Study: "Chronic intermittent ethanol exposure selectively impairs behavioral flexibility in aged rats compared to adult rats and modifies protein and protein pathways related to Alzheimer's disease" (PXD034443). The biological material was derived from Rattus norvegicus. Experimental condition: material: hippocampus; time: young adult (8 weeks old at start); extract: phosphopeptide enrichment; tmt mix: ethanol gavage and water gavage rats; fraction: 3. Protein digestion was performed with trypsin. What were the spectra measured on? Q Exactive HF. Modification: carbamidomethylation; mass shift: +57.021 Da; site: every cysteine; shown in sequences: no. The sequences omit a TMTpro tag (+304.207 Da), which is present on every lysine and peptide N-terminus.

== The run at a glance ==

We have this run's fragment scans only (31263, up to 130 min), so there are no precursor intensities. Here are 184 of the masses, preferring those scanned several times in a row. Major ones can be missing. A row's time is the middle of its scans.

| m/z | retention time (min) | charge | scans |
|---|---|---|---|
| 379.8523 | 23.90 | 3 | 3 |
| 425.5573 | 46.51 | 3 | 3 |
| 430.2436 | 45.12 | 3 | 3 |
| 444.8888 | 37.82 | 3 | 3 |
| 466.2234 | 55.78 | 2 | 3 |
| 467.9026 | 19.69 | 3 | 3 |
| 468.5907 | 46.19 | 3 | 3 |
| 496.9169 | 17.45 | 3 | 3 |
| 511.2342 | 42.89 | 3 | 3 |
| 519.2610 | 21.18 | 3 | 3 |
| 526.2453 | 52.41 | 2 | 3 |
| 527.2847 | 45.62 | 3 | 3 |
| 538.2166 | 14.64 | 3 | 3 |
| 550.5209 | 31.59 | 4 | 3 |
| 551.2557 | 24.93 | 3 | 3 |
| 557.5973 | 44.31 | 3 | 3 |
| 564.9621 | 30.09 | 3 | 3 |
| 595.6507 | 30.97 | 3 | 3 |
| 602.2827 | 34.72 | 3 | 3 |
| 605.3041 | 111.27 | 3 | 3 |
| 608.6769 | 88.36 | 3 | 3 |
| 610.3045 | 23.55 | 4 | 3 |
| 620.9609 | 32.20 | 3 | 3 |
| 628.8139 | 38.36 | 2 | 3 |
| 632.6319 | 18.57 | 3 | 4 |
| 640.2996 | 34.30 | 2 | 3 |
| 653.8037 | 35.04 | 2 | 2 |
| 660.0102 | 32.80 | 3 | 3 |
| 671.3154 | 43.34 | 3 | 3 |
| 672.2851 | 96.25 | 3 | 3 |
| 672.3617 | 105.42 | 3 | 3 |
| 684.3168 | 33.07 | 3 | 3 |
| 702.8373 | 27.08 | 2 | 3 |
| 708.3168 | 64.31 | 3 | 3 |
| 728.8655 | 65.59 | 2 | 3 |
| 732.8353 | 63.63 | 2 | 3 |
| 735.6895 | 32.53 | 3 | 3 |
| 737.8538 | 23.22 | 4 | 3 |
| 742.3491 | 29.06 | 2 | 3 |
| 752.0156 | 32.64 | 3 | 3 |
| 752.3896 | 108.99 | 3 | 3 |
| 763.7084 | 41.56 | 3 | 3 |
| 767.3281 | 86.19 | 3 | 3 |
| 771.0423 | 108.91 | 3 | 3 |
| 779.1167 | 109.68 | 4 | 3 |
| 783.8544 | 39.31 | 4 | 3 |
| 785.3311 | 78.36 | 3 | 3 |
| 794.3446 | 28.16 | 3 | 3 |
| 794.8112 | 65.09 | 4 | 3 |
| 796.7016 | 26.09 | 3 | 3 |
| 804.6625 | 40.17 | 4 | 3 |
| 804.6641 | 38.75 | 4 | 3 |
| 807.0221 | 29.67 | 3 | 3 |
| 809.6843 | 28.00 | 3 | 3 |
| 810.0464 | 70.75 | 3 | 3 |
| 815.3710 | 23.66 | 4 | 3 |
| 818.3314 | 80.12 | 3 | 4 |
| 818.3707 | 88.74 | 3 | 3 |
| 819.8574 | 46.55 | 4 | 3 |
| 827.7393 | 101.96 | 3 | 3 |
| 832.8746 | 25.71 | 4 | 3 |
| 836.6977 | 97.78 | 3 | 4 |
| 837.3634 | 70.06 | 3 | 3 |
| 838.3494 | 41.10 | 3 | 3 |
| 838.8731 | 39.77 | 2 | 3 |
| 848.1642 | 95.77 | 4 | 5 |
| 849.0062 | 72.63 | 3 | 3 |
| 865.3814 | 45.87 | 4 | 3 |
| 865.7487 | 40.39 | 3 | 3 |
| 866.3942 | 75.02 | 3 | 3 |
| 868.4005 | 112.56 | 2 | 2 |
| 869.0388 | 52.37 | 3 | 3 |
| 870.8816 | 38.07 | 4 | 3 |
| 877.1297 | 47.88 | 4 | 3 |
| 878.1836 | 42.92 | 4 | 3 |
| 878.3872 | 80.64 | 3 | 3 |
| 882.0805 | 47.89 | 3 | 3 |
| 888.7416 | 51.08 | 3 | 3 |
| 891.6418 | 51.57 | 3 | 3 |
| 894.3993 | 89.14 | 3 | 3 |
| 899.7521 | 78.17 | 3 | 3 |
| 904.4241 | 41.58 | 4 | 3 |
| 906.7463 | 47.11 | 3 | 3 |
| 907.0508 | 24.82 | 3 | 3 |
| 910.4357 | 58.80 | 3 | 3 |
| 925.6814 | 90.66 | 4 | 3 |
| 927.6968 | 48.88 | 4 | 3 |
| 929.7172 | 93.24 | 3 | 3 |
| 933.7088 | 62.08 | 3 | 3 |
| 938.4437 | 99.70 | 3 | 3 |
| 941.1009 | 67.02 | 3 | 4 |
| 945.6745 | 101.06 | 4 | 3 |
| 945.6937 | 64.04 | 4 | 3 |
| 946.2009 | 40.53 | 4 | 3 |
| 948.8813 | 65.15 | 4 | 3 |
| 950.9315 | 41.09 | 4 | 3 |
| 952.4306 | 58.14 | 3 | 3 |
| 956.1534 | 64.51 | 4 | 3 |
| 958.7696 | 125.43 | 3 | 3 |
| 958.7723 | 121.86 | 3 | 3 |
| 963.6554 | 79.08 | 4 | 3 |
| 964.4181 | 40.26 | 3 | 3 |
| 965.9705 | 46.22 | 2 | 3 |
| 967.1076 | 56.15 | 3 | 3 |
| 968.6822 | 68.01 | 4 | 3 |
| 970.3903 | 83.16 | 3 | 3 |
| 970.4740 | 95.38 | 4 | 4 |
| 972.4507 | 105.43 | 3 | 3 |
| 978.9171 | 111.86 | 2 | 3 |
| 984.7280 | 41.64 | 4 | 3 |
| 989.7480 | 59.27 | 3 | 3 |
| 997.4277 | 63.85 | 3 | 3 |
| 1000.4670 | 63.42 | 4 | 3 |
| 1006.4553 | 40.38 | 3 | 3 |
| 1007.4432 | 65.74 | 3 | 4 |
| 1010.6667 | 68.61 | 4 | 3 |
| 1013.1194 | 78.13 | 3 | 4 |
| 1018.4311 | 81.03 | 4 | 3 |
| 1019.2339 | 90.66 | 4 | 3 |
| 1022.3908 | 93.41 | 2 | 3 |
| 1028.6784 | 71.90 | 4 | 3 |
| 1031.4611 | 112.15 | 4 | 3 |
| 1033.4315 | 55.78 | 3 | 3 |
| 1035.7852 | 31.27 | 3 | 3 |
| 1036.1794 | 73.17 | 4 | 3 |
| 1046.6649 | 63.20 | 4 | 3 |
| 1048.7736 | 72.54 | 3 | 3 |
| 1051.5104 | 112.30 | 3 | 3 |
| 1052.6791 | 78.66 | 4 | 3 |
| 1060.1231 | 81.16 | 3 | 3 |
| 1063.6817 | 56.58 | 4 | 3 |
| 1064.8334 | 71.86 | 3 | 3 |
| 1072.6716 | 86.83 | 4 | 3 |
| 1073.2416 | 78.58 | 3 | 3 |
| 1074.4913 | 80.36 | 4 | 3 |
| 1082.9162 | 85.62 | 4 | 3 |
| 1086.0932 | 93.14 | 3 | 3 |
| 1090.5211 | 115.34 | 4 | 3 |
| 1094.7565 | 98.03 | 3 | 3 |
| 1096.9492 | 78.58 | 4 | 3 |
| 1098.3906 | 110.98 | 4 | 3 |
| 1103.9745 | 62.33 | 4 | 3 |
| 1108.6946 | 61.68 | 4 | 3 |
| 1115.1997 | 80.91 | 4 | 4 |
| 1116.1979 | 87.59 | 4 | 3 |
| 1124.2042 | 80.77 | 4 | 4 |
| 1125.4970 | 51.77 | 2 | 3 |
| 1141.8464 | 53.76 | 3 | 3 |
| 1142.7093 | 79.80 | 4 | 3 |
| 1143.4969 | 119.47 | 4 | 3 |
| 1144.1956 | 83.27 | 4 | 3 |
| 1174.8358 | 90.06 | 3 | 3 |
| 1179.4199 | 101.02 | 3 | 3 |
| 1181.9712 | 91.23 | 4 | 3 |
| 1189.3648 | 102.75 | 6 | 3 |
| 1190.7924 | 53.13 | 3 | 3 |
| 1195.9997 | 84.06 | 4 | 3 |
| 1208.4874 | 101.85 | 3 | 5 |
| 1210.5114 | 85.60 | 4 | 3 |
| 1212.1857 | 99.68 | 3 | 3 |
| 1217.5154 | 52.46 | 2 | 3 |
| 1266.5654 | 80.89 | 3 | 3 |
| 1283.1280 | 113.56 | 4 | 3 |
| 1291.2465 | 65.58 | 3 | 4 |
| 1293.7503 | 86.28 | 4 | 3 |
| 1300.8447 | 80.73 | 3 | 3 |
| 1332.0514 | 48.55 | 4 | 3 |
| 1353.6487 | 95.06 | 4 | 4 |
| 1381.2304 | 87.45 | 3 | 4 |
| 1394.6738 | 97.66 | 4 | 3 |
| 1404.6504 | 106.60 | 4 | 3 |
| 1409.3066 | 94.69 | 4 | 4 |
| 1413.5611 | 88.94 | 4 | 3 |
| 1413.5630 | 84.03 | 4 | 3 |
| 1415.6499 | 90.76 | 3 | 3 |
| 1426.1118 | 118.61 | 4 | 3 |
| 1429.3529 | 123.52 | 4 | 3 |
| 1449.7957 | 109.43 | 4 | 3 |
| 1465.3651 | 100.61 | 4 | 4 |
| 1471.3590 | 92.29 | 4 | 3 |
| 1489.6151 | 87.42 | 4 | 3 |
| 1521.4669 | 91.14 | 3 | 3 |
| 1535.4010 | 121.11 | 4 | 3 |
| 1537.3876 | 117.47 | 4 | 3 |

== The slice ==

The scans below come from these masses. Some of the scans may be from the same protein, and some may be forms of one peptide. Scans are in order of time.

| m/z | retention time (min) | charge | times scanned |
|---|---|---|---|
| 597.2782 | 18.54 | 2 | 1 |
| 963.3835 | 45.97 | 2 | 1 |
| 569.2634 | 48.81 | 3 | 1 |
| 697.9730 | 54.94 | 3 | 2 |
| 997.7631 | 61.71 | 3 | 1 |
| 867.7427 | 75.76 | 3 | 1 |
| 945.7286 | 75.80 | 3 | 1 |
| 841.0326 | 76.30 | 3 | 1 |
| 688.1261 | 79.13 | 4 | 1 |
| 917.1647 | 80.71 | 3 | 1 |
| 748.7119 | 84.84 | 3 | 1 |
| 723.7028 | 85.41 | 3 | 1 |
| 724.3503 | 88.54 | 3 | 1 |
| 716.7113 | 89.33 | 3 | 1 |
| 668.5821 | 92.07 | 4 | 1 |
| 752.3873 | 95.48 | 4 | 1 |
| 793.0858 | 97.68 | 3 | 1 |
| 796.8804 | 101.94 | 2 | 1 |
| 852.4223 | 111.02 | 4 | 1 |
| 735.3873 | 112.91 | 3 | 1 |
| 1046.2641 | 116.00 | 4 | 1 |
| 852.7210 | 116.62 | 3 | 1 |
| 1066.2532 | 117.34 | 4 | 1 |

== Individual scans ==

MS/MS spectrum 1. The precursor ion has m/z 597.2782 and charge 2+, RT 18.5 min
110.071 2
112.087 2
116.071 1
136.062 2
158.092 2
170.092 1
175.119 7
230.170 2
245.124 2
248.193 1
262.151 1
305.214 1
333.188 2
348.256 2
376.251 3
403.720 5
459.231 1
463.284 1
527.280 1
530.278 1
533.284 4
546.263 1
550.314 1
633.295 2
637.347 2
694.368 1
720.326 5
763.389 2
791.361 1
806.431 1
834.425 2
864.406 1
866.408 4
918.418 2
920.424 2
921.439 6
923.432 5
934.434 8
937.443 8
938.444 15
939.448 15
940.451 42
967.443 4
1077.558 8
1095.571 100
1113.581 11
Fragment matches:
175.119	y1
720.326	y8-H3PO4
376.251	b1
637.347	b4
158.092	y1-NH3
834.425	b7-H3PO4
245.124	y2-NH3
333.188	y3
112.087	imm R-NH3
348.256	a1
763.389	b6-H3PO4
633.295	y7-H3PO4
262.151	y2
459.231	y5-H3PO4
550.314	b3
463.284	b2
305.214	intact tag
546.263	y6-H3PO4
694.368	b5
Candidate peptides:
#1 ASSSGS[+79.9663]ASR [0.90]

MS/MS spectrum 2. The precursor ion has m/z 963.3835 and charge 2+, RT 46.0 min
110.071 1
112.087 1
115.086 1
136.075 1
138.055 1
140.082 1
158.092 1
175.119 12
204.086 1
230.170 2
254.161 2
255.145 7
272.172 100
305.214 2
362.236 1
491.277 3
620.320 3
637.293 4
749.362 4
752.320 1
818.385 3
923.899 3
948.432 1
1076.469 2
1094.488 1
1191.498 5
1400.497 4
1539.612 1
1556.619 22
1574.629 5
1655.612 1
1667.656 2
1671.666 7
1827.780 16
Fragment matches:
272.172	y2
1556.619	b11-H3PO4
175.119	y1
255.145	y2-NH3
1191.498	b8-H3PO4
749.362	b4
637.293	y5
620.320	b3
491.277	b2
818.385	b5-H3PO4
1076.469	b7-H3PO4
254.161	y2-H2O
305.214	intact tag
362.236	b1
158.092	y1-NH3
752.320	y6
136.075	imm Y
112.087	imm R-NH3
Candidate peptides:
#1 GEEES[+79.9663]EEDSYDPR [0.99]

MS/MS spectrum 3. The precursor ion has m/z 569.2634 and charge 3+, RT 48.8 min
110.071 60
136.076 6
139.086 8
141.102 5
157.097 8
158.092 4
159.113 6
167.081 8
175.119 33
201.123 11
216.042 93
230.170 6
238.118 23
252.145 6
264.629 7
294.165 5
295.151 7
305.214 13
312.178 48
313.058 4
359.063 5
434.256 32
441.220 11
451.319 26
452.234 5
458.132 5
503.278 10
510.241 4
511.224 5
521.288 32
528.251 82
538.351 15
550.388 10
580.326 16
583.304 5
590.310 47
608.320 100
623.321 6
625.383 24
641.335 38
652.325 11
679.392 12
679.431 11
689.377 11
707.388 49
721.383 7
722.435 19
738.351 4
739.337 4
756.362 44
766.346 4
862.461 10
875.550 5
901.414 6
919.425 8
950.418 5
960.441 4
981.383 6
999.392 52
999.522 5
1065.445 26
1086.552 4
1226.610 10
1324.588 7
Fragment matches:
608.320	b3
216.042	imm Y(ph)
528.251	y4
110.071	imm H
999.392	y7
707.388	b4
312.178	y2
590.310	b3-H2O
756.362	y6
641.335	y5
175.119	y1
434.256	b1
521.288	b2
1065.445	b6
580.326	a3
305.214	intact tag
679.392	a4
441.220	y3
689.377	b4-H2O
201.123	int(IS)
503.278	b2-H2O
264.629	y4²⁺
295.151	y2-NH3
136.076	imm Y
623.321	y5-H2O
981.383	y7-H2O
458.132	int(VY[+79.9663]D)
511.224	y4-NH3
294.165	y2-H2O
359.063	int(Y[+79.9663]D)
950.418	b5
510.241	y4-H2O
739.337	y6-NH3
738.351	y6-H2O
158.092	y1-NH3
Candidate peptides:
#1 ESSVY[+79.9663]DISEHR [0.99]

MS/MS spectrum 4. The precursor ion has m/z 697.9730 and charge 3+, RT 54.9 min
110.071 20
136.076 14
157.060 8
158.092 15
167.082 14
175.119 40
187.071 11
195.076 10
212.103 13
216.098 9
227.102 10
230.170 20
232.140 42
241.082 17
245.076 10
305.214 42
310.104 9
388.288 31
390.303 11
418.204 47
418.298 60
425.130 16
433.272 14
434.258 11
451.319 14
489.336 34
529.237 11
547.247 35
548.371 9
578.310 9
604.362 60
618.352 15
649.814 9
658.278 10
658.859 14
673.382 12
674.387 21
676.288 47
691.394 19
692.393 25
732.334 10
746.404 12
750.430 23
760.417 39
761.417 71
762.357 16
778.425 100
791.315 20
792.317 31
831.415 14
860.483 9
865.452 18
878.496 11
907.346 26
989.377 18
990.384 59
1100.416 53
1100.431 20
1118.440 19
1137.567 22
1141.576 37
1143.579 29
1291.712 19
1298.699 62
Fragment matches:
778.425	b5
604.362	b3
418.298	b1
676.288	y6
418.204	y4
232.140	y2
305.214	intact tag
175.119	y1
760.417	b5-H2O
547.247	y5
489.336	b2
750.430	a5
791.315	y7
691.394	b4
989.377	y9-H3PO4
158.092	y1-NH3
673.382	b4-H2O
390.303	a1
529.237	y5-H2O
658.278	y6-H2O
Candidate peptides:
#1 IADSSVQT[+79.9663]DDEEGEGR [0.98]

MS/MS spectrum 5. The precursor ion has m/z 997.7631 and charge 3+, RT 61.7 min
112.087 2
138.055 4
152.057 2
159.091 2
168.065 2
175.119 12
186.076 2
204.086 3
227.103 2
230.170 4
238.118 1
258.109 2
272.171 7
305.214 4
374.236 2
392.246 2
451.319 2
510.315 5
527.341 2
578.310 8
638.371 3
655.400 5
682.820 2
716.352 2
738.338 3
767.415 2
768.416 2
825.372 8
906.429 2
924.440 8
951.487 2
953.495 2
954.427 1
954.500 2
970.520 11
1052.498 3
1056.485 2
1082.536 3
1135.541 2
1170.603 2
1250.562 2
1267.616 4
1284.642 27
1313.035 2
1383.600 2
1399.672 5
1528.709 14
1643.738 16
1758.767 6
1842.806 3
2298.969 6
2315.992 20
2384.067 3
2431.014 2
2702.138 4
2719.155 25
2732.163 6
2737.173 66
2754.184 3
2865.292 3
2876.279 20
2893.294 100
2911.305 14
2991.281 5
Fragment matches:
1284.642	y10
2315.992	y19-H3PO4
1643.738	y13
1528.709	y12
175.119	y1
970.520	y7
578.310	b3
924.440	b6
825.372	b5
1758.767	y14
510.315	y4-NH3
1399.672	y11
655.400	y5
2991.281	precursor
1267.616	y10-NH3
305.214	intact tag
1052.498	b7
1082.536	y8-NH3
738.338	b4
638.371	y5-NH3
392.246	b1
1135.541	b8-H3PO4
112.087	imm R-NH3
2431.014	y20-H3PO4
1250.562	b9-H3PO4
258.109	int(EQ)
1170.603	y9
527.341	y4
953.495	y7-NH3
906.429	b6-H2O
767.415	y6-NH3
159.091	imm W
Candidate peptides:
#1 SADCSVQT[+79.9663]DDEDNAEWEQPVRR [0.99]

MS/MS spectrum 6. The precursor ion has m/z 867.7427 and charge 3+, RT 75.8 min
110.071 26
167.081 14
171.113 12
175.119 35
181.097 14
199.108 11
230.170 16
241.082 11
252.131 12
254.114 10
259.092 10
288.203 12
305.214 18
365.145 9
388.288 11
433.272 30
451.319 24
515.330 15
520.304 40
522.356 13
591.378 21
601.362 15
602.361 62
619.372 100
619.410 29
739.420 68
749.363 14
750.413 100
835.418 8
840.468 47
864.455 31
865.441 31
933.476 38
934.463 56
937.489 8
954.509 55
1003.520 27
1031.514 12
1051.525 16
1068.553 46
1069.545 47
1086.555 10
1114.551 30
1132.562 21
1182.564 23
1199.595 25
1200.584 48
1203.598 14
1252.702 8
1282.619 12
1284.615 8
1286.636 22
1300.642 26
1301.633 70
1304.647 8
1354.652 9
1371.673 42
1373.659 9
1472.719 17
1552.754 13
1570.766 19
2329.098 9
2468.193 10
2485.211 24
Fragment matches:
619.372	b3
750.413	b4
739.420	y6
602.361	y5
934.463	b6-H3PO4
954.509	y8
840.468	y7
1068.553	y9
1371.673	y12
520.304	b2
175.119	y1
865.441	b5
433.272	b1
110.071	imm H
1300.642	y11
1199.595	y10
1182.564	y10-NH3
1132.562	b8-H3PO4
591.378	a3
305.214	intact tag
1472.719	y13
1051.525	y9-NH3
515.330	y4
601.362	b3-H2O
181.097	int(PT-H2O)
1203.598	b9-H3PO4
1552.754	y14-NH3
171.113	int(PT-CO)
1031.514	b7-H3PO4
1282.619	y11-H2O
288.203	y2
199.108	int(PT)
1354.652	y12-NH3
1304.647	b10-H3PO4
937.489	y8-NH3
Candidate peptides:
#1 QSVMN[+0.9840]S[+79.9663]PTATMNNTHSNILR [0.90]

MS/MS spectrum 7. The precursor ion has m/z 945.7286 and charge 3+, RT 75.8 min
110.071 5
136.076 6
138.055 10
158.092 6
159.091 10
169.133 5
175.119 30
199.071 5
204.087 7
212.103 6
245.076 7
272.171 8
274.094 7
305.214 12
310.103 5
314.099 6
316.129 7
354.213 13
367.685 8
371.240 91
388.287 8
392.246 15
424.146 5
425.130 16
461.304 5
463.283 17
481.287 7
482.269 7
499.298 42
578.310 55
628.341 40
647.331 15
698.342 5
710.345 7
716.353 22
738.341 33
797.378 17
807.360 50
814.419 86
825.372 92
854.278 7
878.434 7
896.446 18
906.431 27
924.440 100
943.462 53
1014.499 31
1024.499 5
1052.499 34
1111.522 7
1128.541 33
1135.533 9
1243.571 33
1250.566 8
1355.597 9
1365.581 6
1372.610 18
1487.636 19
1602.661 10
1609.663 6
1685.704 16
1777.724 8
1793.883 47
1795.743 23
Compared with scan 5, the neutral mass is about 156.10 Da lighter. Recurring here: scan 5's b1, b3, b4, b5, b6, b7 and y1. Moved by the same mass: scan 5's y4 to 371.240 (y3 here), y5 to 499.298 (y4 here), y7 to 814.419 (y6 here), y9 to 1014.499 (y8 here), y10 to 1128.541 (y9 here).
Fragment matches:
924.440	b6
825.372	b5
371.240	y3
814.419	y6
578.310	b3
943.462	y7
807.360	b5-H2O
499.298	y4
628.341	y5
1052.499	b7
1128.541	y9
1243.571	y10
738.341	b4
1014.499	y8
175.119	y1
906.431	b6-H2O
1487.636	y12
1372.610	y11
896.446	a6
797.378	a5
463.283	b2
1685.704	y14-H3PO4
392.246	b1
354.213	y3-NH3
305.214	intact tag
1602.661	y13
159.091	imm W
1135.533	b8-H3PO4
1250.566	b9-H3PO4
482.269	y4-NH3
245.076	int(DE)
1111.522	y9-NH3
481.287	y4-H2O
316.129	int(EW)
710.345	a4
1365.581	b10-H3PO4
1609.663	b12-H3PO4
158.092	y1-NH3
1024.499	a7
Candidate peptides:
#1 SADCSVQT[+79.9663]DDEDNAEWEQPVR [0.99]

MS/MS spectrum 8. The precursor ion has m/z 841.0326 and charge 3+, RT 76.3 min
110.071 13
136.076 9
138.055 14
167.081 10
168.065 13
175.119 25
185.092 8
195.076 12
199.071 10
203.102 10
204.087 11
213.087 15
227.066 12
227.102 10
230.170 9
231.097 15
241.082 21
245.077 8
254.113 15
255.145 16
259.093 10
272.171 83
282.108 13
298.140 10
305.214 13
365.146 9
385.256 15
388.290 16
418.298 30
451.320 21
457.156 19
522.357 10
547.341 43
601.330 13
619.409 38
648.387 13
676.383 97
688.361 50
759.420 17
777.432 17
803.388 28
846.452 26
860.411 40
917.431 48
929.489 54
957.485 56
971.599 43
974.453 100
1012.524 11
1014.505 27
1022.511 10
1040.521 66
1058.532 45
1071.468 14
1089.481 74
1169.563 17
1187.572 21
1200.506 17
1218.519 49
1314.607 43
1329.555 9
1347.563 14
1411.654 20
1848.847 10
Fragment matches:
974.453	y10
676.383	b3
272.171	y2
1089.481	y11
688.361	y6
1218.519	y12
917.431	y9
547.341	b2
860.411	y8
418.298	b1
803.388	y7
846.452	b5-H3PO4
175.119	y1
241.082	int(EE-H2O)
759.420	b4-H2O
1200.506	y12-H2O
777.432	b4
255.145	y2-NH3
231.097	int(ET)
385.256	y3
213.087	int(ET-H2O)
1071.468	y11-H2O
1347.563	y13
305.214	intact tag
648.387	a3
601.330	y5
227.066	int(ED-H2O)
259.093	int(EE)
203.102	int(ET-CO)
1329.555	y13-H2O
245.077	int(ED)
Candidate peptides:
#1 LEETS[+79.9663]ETEEDGGGDSDTLPR [0.90]
#2 LEETSET[+79.9663]EEDGGGDSDTLPR [0.05]
Too few site-determining ions to place the modification firmly.

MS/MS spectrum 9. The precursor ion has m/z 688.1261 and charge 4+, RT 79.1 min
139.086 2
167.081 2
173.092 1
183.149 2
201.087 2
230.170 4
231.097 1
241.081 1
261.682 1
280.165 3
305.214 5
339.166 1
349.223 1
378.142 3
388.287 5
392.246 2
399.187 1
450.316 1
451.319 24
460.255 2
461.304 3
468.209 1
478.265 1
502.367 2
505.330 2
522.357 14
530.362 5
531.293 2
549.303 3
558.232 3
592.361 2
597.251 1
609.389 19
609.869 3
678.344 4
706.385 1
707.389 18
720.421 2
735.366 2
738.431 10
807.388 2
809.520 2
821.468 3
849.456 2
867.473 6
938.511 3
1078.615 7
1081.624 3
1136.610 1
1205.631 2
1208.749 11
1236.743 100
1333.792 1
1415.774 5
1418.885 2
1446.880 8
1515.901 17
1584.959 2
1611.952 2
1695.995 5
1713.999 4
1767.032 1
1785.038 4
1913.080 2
Fragment matches:
1236.743	b6
451.319	y1
609.389	y3
707.389	b4
1515.901	b9-H3PO4
522.357	y2
1208.749	a6
738.431	y4
1446.880	b8
867.473	y5
305.214	intact tag
1415.774	y11-H3PO4
530.362	int(PK)
1713.999	b11-H3PO4
1785.038	b12-H3PO4
609.869	b6-H2O²⁺
938.511	y6
378.142	int(PLS[+79.9663])
1205.631	y9-H3PO4
1418.885	a8
720.421	y4-H2O
849.456	y5-H2O
392.246	b1
505.330	b2
592.361	b3
201.087	int(AE)
502.367	int(PK-CO)
173.092	int(TA)
261.682	y2²⁺
1136.610	y8
1333.792	b7
399.187	int(PTAE)
Candidate peptides:
#1 SLSDPKPLS[+79.9663]PTAEESAK [0.99]

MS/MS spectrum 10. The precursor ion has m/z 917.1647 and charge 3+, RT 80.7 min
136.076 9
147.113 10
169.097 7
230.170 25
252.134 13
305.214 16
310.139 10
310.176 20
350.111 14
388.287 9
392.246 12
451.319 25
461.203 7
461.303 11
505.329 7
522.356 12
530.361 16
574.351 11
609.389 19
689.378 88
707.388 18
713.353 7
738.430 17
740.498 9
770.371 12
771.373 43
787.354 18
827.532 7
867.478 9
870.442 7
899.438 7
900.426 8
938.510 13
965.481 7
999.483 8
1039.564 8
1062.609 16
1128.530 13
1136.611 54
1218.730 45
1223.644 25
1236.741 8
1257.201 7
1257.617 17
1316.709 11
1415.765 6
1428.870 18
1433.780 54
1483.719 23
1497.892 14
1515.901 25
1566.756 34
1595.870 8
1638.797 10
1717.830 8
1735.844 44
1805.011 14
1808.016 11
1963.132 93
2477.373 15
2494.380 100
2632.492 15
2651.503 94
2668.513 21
The same neutral mass as scan 9, at another charge, but 2 min later. A modification may sit on another residue here, which would move the fragments between the two sites. Recurring here: that scan's b2, y1, y2, y3, y4, y5, y6 and y8.
Fragment matches:
1963.132	y13
689.378	b4-H3PO4
1433.780	y11
1136.611	y8
1218.730	b6-H3PO4
1515.901	b9-H3PO4
451.319	y1
1223.644	y9
609.389	y3
1428.870	b8-H3PO4
787.354	b4
707.388	b7²⁺
738.430	y4
305.214	intact tag
530.361	int(PK)
938.510	y6
392.246	b1
522.356	y2
1316.709	b6
574.351	b3-H3PO4
740.498	int(PKPL)
867.478	y5
1039.564	y7
1595.870	b9-H2O
505.329	b2
827.532	int(PKPLS)
1415.765	y11-H2O
Candidate peptides:
#1 SLS[+79.9663]DPKPLSPTAEESAK [0.99]

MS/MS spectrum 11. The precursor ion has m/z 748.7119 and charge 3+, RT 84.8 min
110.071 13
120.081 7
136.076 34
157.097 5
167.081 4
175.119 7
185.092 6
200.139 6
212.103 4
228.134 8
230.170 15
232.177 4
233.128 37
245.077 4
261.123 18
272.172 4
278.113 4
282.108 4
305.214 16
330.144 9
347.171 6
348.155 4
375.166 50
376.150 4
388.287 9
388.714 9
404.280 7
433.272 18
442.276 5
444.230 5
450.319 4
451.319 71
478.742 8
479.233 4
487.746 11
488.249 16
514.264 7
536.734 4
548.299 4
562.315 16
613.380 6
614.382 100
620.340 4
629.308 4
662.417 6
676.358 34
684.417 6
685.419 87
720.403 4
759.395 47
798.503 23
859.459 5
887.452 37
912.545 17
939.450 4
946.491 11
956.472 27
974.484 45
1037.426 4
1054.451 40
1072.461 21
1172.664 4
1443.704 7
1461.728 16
Fragment matches:
614.382	y2
685.419	y3
451.319	y1
375.166	int(PYN)
759.395	b4-H3PO4
974.484	b6-H3PO4
1054.451	b6-H2O
233.128	int(PY-CO)
887.452	b5-H3PO4
676.358	b3
136.076	imm Y
798.503	y4
1072.461	b6
261.123	int(PY)
433.272	b1
912.545	y5
1461.728	b10-H3PO4
488.249	int(PYNL)
305.214	intact tag
562.315	b2
330.144	int(SPY-H2O)
228.134	int(NL)
200.139	int(NL-CO)
185.092	int(SP)
157.097	int(SP-CO)
278.113	int(YN)
348.155	int(SPY)
1172.664	y7
167.081	int(SP-H2O)
Candidate peptides:
#1 QENT[+79.9663]QSPYNLAYK [0.99]

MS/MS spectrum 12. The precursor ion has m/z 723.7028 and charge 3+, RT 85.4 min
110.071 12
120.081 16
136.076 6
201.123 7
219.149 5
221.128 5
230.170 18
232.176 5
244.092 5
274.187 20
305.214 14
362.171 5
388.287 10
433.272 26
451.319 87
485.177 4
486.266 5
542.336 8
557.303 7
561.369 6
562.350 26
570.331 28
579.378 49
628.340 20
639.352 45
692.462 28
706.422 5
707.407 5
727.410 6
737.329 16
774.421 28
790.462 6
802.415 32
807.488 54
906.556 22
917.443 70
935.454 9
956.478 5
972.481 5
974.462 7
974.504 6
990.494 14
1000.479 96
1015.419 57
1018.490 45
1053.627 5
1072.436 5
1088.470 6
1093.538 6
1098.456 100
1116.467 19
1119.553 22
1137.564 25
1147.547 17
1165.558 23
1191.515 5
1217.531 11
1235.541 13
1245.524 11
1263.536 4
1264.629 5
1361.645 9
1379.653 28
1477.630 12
Fragment matches:
1098.456	b6-H2O
451.319	y1
917.443	b5-H3PO4
1015.419	b5
807.488	y4
579.378	y2
639.352	b3-H3PO4
1018.490	b6-H3PO4
802.415	b4-H3PO4
570.331	b2
692.462	y3
1379.653	b9-H3PO4
562.350	y2-NH3
433.272	b1
1165.558	b7-H3PO4
906.556	y5
1116.467	b6
120.081	imm F
737.329	b3
305.214	intact tag
1235.541	a7
110.071	imm H
1477.630	b9
1245.524	b7-H2O
542.336	a2
136.076	imm Y
790.462	y4-NH3
561.369	y2-H2O
1088.470	a6
1053.627	y6
1264.629	b8-H3PO4
362.171	int(FVD)
1263.536	b7
Candidate peptides:
#1 QHS[+79.9663]YDTFVDLQK [0.99]

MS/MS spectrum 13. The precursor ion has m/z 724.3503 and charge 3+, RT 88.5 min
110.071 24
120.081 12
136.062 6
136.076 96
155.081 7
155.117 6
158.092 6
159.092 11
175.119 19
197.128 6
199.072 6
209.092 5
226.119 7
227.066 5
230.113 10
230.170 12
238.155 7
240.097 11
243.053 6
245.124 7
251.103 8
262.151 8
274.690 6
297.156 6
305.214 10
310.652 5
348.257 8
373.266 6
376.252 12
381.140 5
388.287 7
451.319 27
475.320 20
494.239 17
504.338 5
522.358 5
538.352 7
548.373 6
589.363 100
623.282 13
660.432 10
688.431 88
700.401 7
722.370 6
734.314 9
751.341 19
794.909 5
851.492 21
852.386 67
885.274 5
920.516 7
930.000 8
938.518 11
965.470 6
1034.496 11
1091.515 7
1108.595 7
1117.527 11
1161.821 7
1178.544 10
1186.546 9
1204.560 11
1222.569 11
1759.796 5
Fragment matches:
589.363	b3
136.076	imm Y
688.431	b4
852.386	y7
851.492	b5
475.320	b2
175.119	y1
751.341	y6
494.239	y4
623.282	y5
376.252	b1
938.518	b6
1222.569	y11-H3PO4
1034.496	y9-H3PO4
660.432	a4
230.113	int(TQ)
305.214	intact tag
734.314	y6-NH3
262.151	y2
348.257	a1
251.103	int(YS)
245.124	y2-NH3
1108.595	b8-H3PO4
920.516	b6-H2O
965.470	y8
158.092	y1-NH3
Candidate peptides:
#1 AVNVYSTS[+79.9663]ITQETMSR [0.85]
#2 AVNVYST[+79.9663]SITQETMSR [0.10]
Too few site-determining ions to place the modification firmly.

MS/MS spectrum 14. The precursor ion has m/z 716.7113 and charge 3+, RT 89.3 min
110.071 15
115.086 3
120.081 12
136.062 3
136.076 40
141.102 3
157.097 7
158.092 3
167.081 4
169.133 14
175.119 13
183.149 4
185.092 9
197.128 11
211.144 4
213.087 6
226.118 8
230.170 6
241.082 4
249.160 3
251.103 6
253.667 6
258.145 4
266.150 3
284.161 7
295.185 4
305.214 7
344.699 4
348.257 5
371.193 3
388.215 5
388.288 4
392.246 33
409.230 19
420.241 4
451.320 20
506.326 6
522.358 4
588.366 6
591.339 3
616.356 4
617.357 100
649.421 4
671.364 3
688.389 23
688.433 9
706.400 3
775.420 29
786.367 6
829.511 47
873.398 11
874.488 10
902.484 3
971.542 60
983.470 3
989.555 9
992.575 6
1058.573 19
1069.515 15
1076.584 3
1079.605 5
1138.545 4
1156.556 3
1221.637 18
Fragment matches:
617.357	b3
971.542	y9-H3PO4
829.511	b5
136.076	imm Y
392.246	b1
775.420	y7-H3PO4
688.389	y6-H3PO4
1058.573	y10-H3PO4
409.230	y3
1221.637	y11-H3PO4
110.071	imm H
1069.515	y9
169.133	int(PV-CO)
175.119	y1
873.398	y7
197.128	int(PV)
874.488	y8-H3PO4
185.092	int(SP)
226.118	int(PQ)
305.214	intact tag
284.161	int(SPV)
157.097	int(SP-CO)
992.575	b6
251.103	int(YS)
786.367	y6
1079.605	b7
388.215	y7-H3PO4²⁺
344.699	y6-H3PO4²⁺
167.081	int(SP-H2O)
211.144	int(PL)
183.149	int(PL-CO)
1138.545	y10-H2O
1156.556	y10
158.092	y1-NH3
371.193	int(SPVS)
266.150	int(SPV-H2O)
591.339	y5-H3PO4
Candidate peptides:
#1 SPQVLYSPVSPLS[+79.9663]PHR [0.99]

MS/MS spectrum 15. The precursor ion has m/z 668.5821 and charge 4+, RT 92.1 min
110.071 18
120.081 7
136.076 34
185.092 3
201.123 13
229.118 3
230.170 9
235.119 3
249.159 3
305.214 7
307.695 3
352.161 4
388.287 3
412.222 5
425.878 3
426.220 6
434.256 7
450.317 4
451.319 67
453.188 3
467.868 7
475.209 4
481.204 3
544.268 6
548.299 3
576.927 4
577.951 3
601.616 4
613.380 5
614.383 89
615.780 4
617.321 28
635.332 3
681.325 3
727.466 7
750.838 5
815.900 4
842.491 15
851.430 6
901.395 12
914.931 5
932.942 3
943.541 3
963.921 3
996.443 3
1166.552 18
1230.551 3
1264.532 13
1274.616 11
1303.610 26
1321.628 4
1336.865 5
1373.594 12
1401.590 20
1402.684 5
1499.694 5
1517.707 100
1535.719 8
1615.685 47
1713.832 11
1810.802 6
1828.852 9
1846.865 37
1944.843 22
Fragment matches:
1517.707	b10-H3PO4
614.383	y2
451.319	y1
1615.685	b10
1846.865	b13-H3PO4
136.076	imm Y
617.321	b3-H3PO4
1303.610	b8-H3PO4
1944.843	b13
1401.590	b8
1166.552	b7-H3PO4
110.071	imm H
842.491	y4
201.123	int(DL-CO)
1264.532	b7
1373.594	a8
727.466	y3
434.256	b1
467.868	b8³⁺
305.214	intact tag
851.430	b5-H3PO4
426.220	b5-H3PO4²⁺
750.838	b9²⁺
1402.684	b9-H3PO4
815.900	b11-H3PO4²⁺
475.209	b5²⁺
352.161	int(HVD)
576.927	b11³⁺
229.118	int(DL)
943.541	y5
963.921	b13-H2O²⁺
307.695	y2²⁺
453.188	int(HWE)
235.119	int(PH)
548.299	b2
481.204	int(EHVD)
Candidate peptides:
#1 ENS[+79.9663]PHWEHVDLTDIYK [0.99]

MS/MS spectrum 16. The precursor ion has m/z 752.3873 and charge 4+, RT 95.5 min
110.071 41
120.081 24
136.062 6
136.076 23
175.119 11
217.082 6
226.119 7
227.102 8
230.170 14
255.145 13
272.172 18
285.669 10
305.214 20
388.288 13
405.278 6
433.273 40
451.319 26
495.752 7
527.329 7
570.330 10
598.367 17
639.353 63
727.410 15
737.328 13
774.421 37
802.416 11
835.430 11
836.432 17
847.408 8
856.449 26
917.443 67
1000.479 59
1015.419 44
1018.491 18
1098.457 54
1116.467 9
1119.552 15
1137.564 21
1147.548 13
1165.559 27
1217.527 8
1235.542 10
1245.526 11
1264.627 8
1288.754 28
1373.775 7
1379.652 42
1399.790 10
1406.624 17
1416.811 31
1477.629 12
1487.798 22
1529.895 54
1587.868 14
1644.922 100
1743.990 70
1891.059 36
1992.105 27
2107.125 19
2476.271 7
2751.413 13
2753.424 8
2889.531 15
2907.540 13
Against scan 12, this peptide measures about 837.43 Da heavier. Recurring here: scan 12's b1, b2, b3, b5, b6 and b9. Moved by the same mass: scan 12's y1 to 1288.754 (y9 here), y2 to 1416.811 (y10 here), y3 to 1529.895 (y11 here), y4 to 1644.922 (y12 here), y5 to 1743.990 (y13 here).
Fragment matches:
1644.922	y12
1743.990	y13
917.443	b5-H3PO4
639.353	b3-H3PO4
1529.895	y11
1098.457	b6-H2O
1015.419	b5
1379.652	b9-H3PO4
110.071	imm H
433.273	b1
1891.059	y14
1416.811	y10
1288.754	y9
1992.105	y15
1165.559	b7-H3PO4
856.449	y8
120.081	imm F
136.076	imm Y
305.214	intact tag
2107.125	y16
1018.491	b6-H3PO4
272.172	y2
598.367	y6
727.410	y7
737.328	b3
255.145	y2-NH3
1477.629	b9
1245.526	b7-H2O
802.416	b4-H3PO4
175.119	y1
1399.790	y10-NH3
285.669	b2²⁺
570.330	b2
1116.467	b6
1264.627	b8-H3PO4
527.329	y5
2476.271	y19-H3PO4
405.278	a1
217.082	int(DT)
Candidate peptides:
#1 QHS[+79.9663]YDTFVDLQKEEAALAPR [0.99]

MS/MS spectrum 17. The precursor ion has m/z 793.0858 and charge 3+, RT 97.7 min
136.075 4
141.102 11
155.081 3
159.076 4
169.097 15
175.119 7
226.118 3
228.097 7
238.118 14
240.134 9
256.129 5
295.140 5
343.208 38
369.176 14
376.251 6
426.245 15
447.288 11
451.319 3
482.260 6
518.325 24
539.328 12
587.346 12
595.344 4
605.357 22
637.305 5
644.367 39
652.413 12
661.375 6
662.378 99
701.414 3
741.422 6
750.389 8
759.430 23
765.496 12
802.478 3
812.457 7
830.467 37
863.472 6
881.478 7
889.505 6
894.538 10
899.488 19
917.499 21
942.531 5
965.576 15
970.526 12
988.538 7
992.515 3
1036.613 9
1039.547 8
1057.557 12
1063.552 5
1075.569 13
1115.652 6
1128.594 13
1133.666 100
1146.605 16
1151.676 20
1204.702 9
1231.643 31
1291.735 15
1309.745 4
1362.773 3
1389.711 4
Fragment matches:
1133.666	y11-H3PO4
662.378	b5
644.367	b5-H2O
343.208	y3
830.467	b7
1231.643	y11
518.325	b3
759.430	b6
605.357	b4
917.499	b8
899.488	b8-H2O
1146.605	b11
1291.735	y13-H3PO4
426.245	y4-H3PO4
965.576	y9-H3PO4
169.097	int(PA)
369.176	int(PAAE)
238.118	int(PAS-H2O)
1075.569	b10
1128.594	b11-H2O
652.413	y6-H3PO4
970.526	b9-H2O
765.496	y7-H3PO4
1057.557	b10-H2O
539.328	y5-H3PO4
587.346	b4-H2O
141.102	int(PA-CO)
447.288	b2
894.538	y8-H3PO4
240.134	int(APA)
1036.613	y10-H3PO4
1204.702	y12-H3PO4
750.389	y6
988.538	b9
812.457	b7-H2O
881.478	y19-H3PO4²⁺
175.119	y1
376.251	b1
741.422	b6-H2O
482.260	int(PAAEI)
889.505	a8
863.472	y7
1063.552	y9
256.129	int(PAS)
637.305	y5
1389.711	y13
159.076	int(AS)
595.344	int(PAAEIL)
1362.773	y14-H3PO4
992.515	y8
802.478	a7
155.081	int(GP)
226.118	int(GPA)
Candidate peptides:
#1 AAASGPASASAPAAEILLT[+79.9663]PAR [0.99]

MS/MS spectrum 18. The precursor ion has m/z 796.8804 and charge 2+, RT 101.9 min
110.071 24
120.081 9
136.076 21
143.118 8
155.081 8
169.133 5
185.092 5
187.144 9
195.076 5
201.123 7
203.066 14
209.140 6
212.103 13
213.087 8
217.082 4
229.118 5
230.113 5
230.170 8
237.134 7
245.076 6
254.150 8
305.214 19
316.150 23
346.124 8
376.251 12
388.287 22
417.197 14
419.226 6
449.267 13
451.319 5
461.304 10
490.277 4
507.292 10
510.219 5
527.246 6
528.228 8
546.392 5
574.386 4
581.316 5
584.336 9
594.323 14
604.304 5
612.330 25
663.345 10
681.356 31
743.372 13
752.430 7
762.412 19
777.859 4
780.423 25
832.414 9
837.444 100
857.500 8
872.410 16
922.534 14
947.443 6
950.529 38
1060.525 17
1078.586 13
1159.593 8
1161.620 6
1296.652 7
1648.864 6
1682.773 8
Fragment matches:
837.444	b6
950.529	b7
681.356	b4
780.423	b5
316.150	y3-H3PO4
305.214	intact tag
762.412	b5-H2O
922.534	a7
203.066	y2-H3PO4
594.323	b3
417.197	y4-H3PO4
1078.586	b8
212.103	int(QT-H2O)
376.251	b1
663.345	b4-H2O
507.292	b2
752.430	a5
1161.620	b9-H2O
230.113	int(QT)
Candidate peptides:
#1 AMSSVGIQTIS[+79.9663]D [0.70]
#2 AMSSVGIQT[+79.9663]ISD [0.30]
Too few site-determining ions to place the modification firmly.

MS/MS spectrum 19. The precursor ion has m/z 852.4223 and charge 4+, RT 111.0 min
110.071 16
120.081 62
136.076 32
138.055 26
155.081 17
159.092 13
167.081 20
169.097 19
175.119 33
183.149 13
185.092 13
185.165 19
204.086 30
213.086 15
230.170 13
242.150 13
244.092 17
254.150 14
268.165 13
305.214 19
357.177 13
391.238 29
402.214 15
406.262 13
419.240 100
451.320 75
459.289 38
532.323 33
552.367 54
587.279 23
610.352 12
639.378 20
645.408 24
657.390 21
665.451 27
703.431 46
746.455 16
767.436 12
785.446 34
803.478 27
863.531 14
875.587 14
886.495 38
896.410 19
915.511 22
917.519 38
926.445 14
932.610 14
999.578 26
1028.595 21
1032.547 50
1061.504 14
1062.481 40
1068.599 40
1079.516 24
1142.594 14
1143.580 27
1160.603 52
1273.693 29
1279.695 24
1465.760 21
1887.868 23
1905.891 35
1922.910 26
Fragment matches:
419.240	y3
120.081	imm F
1160.603	y10
1032.547	y9
1068.599	b8-H3PO4
917.519	y8
459.289	b2
886.495	b6
785.446	b5
532.323	y4
175.119	y1
1273.693	y11
803.478	y7
1143.580	y10-NH3
999.578	b7
1922.910	b16-H3PO4
645.408	y5
1279.695	b10-H3PO4
1887.868	b15-H2O
657.390	b4
1465.760	b12-H3PO4
639.378	b4-H2O
305.214	intact tag
155.081	int(GP)
244.092	int(EN)
746.455	y6
402.214	y3-NH3
1142.594	y10-H2O
242.150	int(IQ)
357.177	int(IQD)
767.436	b5-H2O
Candidate peptides:
#1 PGPTQTLS[+79.9663]PNGENNNDIIQDNGTIIPFR [0.99]

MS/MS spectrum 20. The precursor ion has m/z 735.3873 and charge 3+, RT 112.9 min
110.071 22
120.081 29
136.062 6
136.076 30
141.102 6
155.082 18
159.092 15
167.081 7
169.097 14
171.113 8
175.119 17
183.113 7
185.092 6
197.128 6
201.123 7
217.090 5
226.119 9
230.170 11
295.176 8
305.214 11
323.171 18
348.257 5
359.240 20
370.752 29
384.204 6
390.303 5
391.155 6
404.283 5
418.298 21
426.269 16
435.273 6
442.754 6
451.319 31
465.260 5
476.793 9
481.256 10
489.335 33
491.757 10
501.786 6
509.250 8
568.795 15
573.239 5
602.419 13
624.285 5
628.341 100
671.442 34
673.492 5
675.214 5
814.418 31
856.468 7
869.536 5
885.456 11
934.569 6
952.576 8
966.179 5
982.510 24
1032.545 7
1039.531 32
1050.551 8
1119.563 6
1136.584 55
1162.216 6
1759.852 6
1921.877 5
Fragment matches:
628.341	y6
1136.584	y11
671.442	b4-H3PO4
489.335	b2
1039.531	y10
814.418	y7
982.510	y9
418.298	b1
359.240	y3
323.171	int(PGPA)
155.082	int(PG)
175.119	y1
159.092	imm W
568.795	y11²⁺
169.097	int(PA)
602.419	b3
305.214	intact tag
885.456	y8
491.757	y9²⁺
226.119	int(GPA)
509.250	int(PGPAW)
1050.551	b7-H2O
1119.563	y11-NH3
141.102	int(PA-CO)
869.536	b6-H3PO4
390.303	a1
Candidate peptides:
#1 LAIS[+79.9663]PTTPGPAWPGDALR [0.98]

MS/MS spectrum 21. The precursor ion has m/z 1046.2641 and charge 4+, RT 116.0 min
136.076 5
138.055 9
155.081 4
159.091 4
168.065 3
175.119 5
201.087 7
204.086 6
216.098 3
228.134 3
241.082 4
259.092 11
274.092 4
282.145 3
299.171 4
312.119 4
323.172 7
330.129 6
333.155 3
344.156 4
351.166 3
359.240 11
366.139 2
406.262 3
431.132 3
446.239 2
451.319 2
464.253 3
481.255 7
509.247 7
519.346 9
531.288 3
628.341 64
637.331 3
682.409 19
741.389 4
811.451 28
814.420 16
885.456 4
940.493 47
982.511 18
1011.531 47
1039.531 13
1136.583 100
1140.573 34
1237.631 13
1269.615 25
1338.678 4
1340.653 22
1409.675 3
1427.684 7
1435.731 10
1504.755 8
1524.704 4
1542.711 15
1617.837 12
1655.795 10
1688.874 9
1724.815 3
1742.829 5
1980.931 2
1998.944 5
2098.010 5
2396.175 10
Compared with scan 20, the neutral mass is about 1977.89 Da heavier. Shared peaks include that scan's y1, y3, y6, y7, y8, y9, y10 and y11. Moved by the same mass: scan 20's b1 to 2396.175 (b19 here).
Fragment matches:
1136.583	y11
628.341	y6
1011.531	b6
940.493	b5
1140.573	b7
811.451	b4
1269.615	b8
1340.653	b9
682.409	b3
982.511	y9
814.420	y7
1542.711	b11
1039.531	y10
1237.631	y12
1617.837	y16-H3PO4
359.240	y3
259.092	int(EE)
1655.795	b12
2396.175	b19
1435.731	y14
519.346	b2
1688.874	y17-H3PO4
1504.755	y15-H3PO4
201.087	int(EA)
1427.684	b10
323.172	int(PGPA)
509.247	int(PGPAW)
330.129	int(EEA)
1998.944	b15
175.119	y1
2098.010	b16
1742.829	b13
136.076	imm Y
1524.704	b11-H2O
344.156	int(SQQ)
159.091	imm W
299.171	int(QVA)
155.081	int(PG)
312.119	int(EEA-H2O)
241.082	int(EE-H2O)
885.456	y8
1338.678	y13
406.262	b1
531.288	y5
1409.675	b10-H2O
216.098	int(SQ)
228.134	int(QV)
1724.815	b13-H2O
1980.931	b15-H2O
Candidate peptides:
#1 TLYEEAEEASDISQQVANLAIS[+79.9663]PTTPGPAWPGDALR [0.99]

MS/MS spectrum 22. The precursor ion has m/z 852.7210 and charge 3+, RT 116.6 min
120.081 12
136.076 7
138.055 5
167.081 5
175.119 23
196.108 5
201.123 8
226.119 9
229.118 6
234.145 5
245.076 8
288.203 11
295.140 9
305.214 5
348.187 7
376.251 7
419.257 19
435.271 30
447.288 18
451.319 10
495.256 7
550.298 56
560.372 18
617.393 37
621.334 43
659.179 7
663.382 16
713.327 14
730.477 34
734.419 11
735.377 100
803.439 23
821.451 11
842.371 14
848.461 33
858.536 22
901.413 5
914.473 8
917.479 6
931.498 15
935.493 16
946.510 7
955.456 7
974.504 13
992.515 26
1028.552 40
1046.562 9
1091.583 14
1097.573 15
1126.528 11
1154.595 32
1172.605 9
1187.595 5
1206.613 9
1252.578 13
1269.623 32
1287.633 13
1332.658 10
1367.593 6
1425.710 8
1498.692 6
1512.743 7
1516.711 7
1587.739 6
Fragment matches:
735.377	b4
550.298	b2
621.334	b3
1028.552	y9-H3PO4
848.461	b5
435.271	y3
992.515	b7
803.439	y7-H3PO4
175.119	y1
419.257	b1
935.493	b6
663.382	y5
931.498	y8-H3PO4
1091.583	b8
974.504	b7-H2O
1252.578	y11-H3PO4
120.081	imm F
734.419	y6
1126.528	y9
288.203	y2
1332.658	b11-H3PO4
1206.613	b9
226.119	int(PQ)
201.123	int(LS)
229.118	int(LD)
917.479	b6-H2O
1367.593	y12-H3PO4
901.413	y7
305.214	intact tag
Candidate peptides:
#1 NMANLSGVN[+0.9840]GS[+79.9663]PQS[+79.9663]ALDFIR [0.90]

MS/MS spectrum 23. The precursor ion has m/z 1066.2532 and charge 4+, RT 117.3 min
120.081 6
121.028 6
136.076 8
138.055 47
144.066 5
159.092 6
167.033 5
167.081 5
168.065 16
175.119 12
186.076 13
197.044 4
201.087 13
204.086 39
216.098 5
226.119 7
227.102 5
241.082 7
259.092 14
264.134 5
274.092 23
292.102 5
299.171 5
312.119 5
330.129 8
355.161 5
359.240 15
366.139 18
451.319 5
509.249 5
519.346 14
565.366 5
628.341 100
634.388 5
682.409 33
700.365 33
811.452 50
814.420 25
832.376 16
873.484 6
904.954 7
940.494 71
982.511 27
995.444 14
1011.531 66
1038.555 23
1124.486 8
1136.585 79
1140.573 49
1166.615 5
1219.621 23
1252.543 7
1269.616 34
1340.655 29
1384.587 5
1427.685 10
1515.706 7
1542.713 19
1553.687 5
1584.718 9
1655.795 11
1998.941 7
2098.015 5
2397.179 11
Against scan 21, this peptide measures about 79.96 Da heavier. Recurring here: scan 21's b15, b16, y1, y3, y6, y7, y9 and y11. Moved by the same mass: scan 21's y14 to 1515.706.
Fragment matches:
628.341	y6
1136.585	y11
940.494	b5
1011.531	b6
811.452	b4
1140.573	b7
1269.616	b8
682.409	b3
1340.655	b9
982.511	y9
814.420	y7
1219.621	y12-H3PO4
1542.713	b11
359.240	y3
519.346	b2
259.092	int(EE)
201.087	int(EA)
175.119	y1
1655.795	b12
1427.685	b10
1584.718	y15-H3PO4
330.129	int(EEA)
136.076	imm Y
1998.941	b15
226.119	int(GPA)
241.082	int(EE-H2O)
1515.706	y14
159.092	imm W
2098.015	b16
509.249	int(PGPAW)
299.171	int(QVA)
216.098	int(SQ)
312.119	int(EEA-H2O)
Candidate peptides:
#1 TLYEEAEEASDISQQVANLAIS[+79.9663]PTT[+79.9663]PGPAWPGDALR [0.95]

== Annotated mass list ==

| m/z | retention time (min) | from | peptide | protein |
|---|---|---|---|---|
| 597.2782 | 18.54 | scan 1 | ASSSGS[+79.9663]ASR | Mapre2 |
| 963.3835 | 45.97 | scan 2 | GEEES[+79.9663]EEDSYDPR | Bsn |
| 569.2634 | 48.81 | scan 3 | ESSVY[+79.9663]DISEHR | Grin2b |
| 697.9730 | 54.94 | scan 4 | IADSSVQT[+79.9663]DDEEGEGR | Bsn |
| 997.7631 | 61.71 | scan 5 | SADCSVQT[+79.9663]DDEDNAEWEQPVRR | Bsn |
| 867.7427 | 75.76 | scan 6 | QSVMN[+0.9840]S[+79.9663]PTATMNNTHSNILR | Grin2b |
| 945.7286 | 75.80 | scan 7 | SADCSVQT[+79.9663]DDEDNAEWEQPVR | Bsn |
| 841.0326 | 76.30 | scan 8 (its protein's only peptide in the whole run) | LEETS[+79.9663]ETEEDGGGDSDTLPR (site uncertain) | Noc2l (rests on one peptide) |
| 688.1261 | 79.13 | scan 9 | SLSDPKPLS[+79.9663]PTAEESAK | Bsn |
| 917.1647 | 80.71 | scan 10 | SLS[+79.9663]DPKPLSPTAEESAK | Bsn |
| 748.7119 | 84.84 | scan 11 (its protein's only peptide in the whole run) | QENT[+79.9663]QSPYNLAYK | Atp6ap2 (rests on one peptide) |
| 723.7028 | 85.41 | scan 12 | QHS[+79.9663]YDTFVDLQK | Grin2b |
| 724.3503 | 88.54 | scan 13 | AVNVYSTS[+79.9663]ITQETMSR (site uncertain) | Mapre2 |
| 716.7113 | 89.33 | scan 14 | SPQVLYSPVSPLS[+79.9663]PHR | Bsn |
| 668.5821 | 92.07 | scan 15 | ENS[+79.9663]PHWEHVDLTDIYK | Grin2b |
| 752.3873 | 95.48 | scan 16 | QHS[+79.9663]YDTFVDLQKEEAALAPR | Grin2b |
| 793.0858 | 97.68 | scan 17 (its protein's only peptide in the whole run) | AAASGPASASAPAAEILLT[+79.9663]PAR | Itm2c (rests on one peptide) |
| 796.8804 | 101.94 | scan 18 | AMSSVGIQTIS[+79.9663]D (site uncertain) | Bsn |
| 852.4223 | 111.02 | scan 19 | PGPTQTLS[+79.9663]PNGENNNDIIQDNGTIIPFR | Mapre2 |
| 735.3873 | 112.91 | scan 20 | LAIS[+79.9663]PTTPGPAWPGDALR | Ncdn |
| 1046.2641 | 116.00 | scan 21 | TLYEEAEEASDISQQVANLAIS[+79.9663]PTTPGPAWPGDALR | Ncdn |
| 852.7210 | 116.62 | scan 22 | NMANLSGVN[+0.9840]GS[+79.9663]PQS[+79.9663]ALDFIR | Grin2b |
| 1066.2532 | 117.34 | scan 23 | TLYEEAEEASDISQQVANLAIS[+79.9663]PTT[+79.9663]PGPAWPGDALR | Ncdn |

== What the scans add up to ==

- Scans 1, 13 and 19: 3 peptides of Microtubule-associated protein RP/EB family member 2 (Mapre2, Q3B8Q0). These scans cover residues 2-29, 44-59 and 226-234 of its 326 residues.
- Scans 2, 4, 5, 7, 9, 10, 14 and 18: 7 peptides of Protein bassoon (Bsn, O88778). These scans cover residues 2574-2589, 2601-2622, 2654-2665, 2784-2799, 2843-2859 and 3282-3294 of its 3938 residues.
- Scans 3, 6, 12, 15, 16 and 22: 6 peptides of Glutamate receptor ionotropic, NMDA 2B (Grin2b, Q00960). These scans cover residues 881-900, 907-926, 928-938, 1141-1156 and 1301-1320 of its 1482 residues.
- Scans 20, 21 and 23: 2 peptides of Neurochondrin (Ncdn, O35095). These scans cover residues 427-462 of its 729 residues.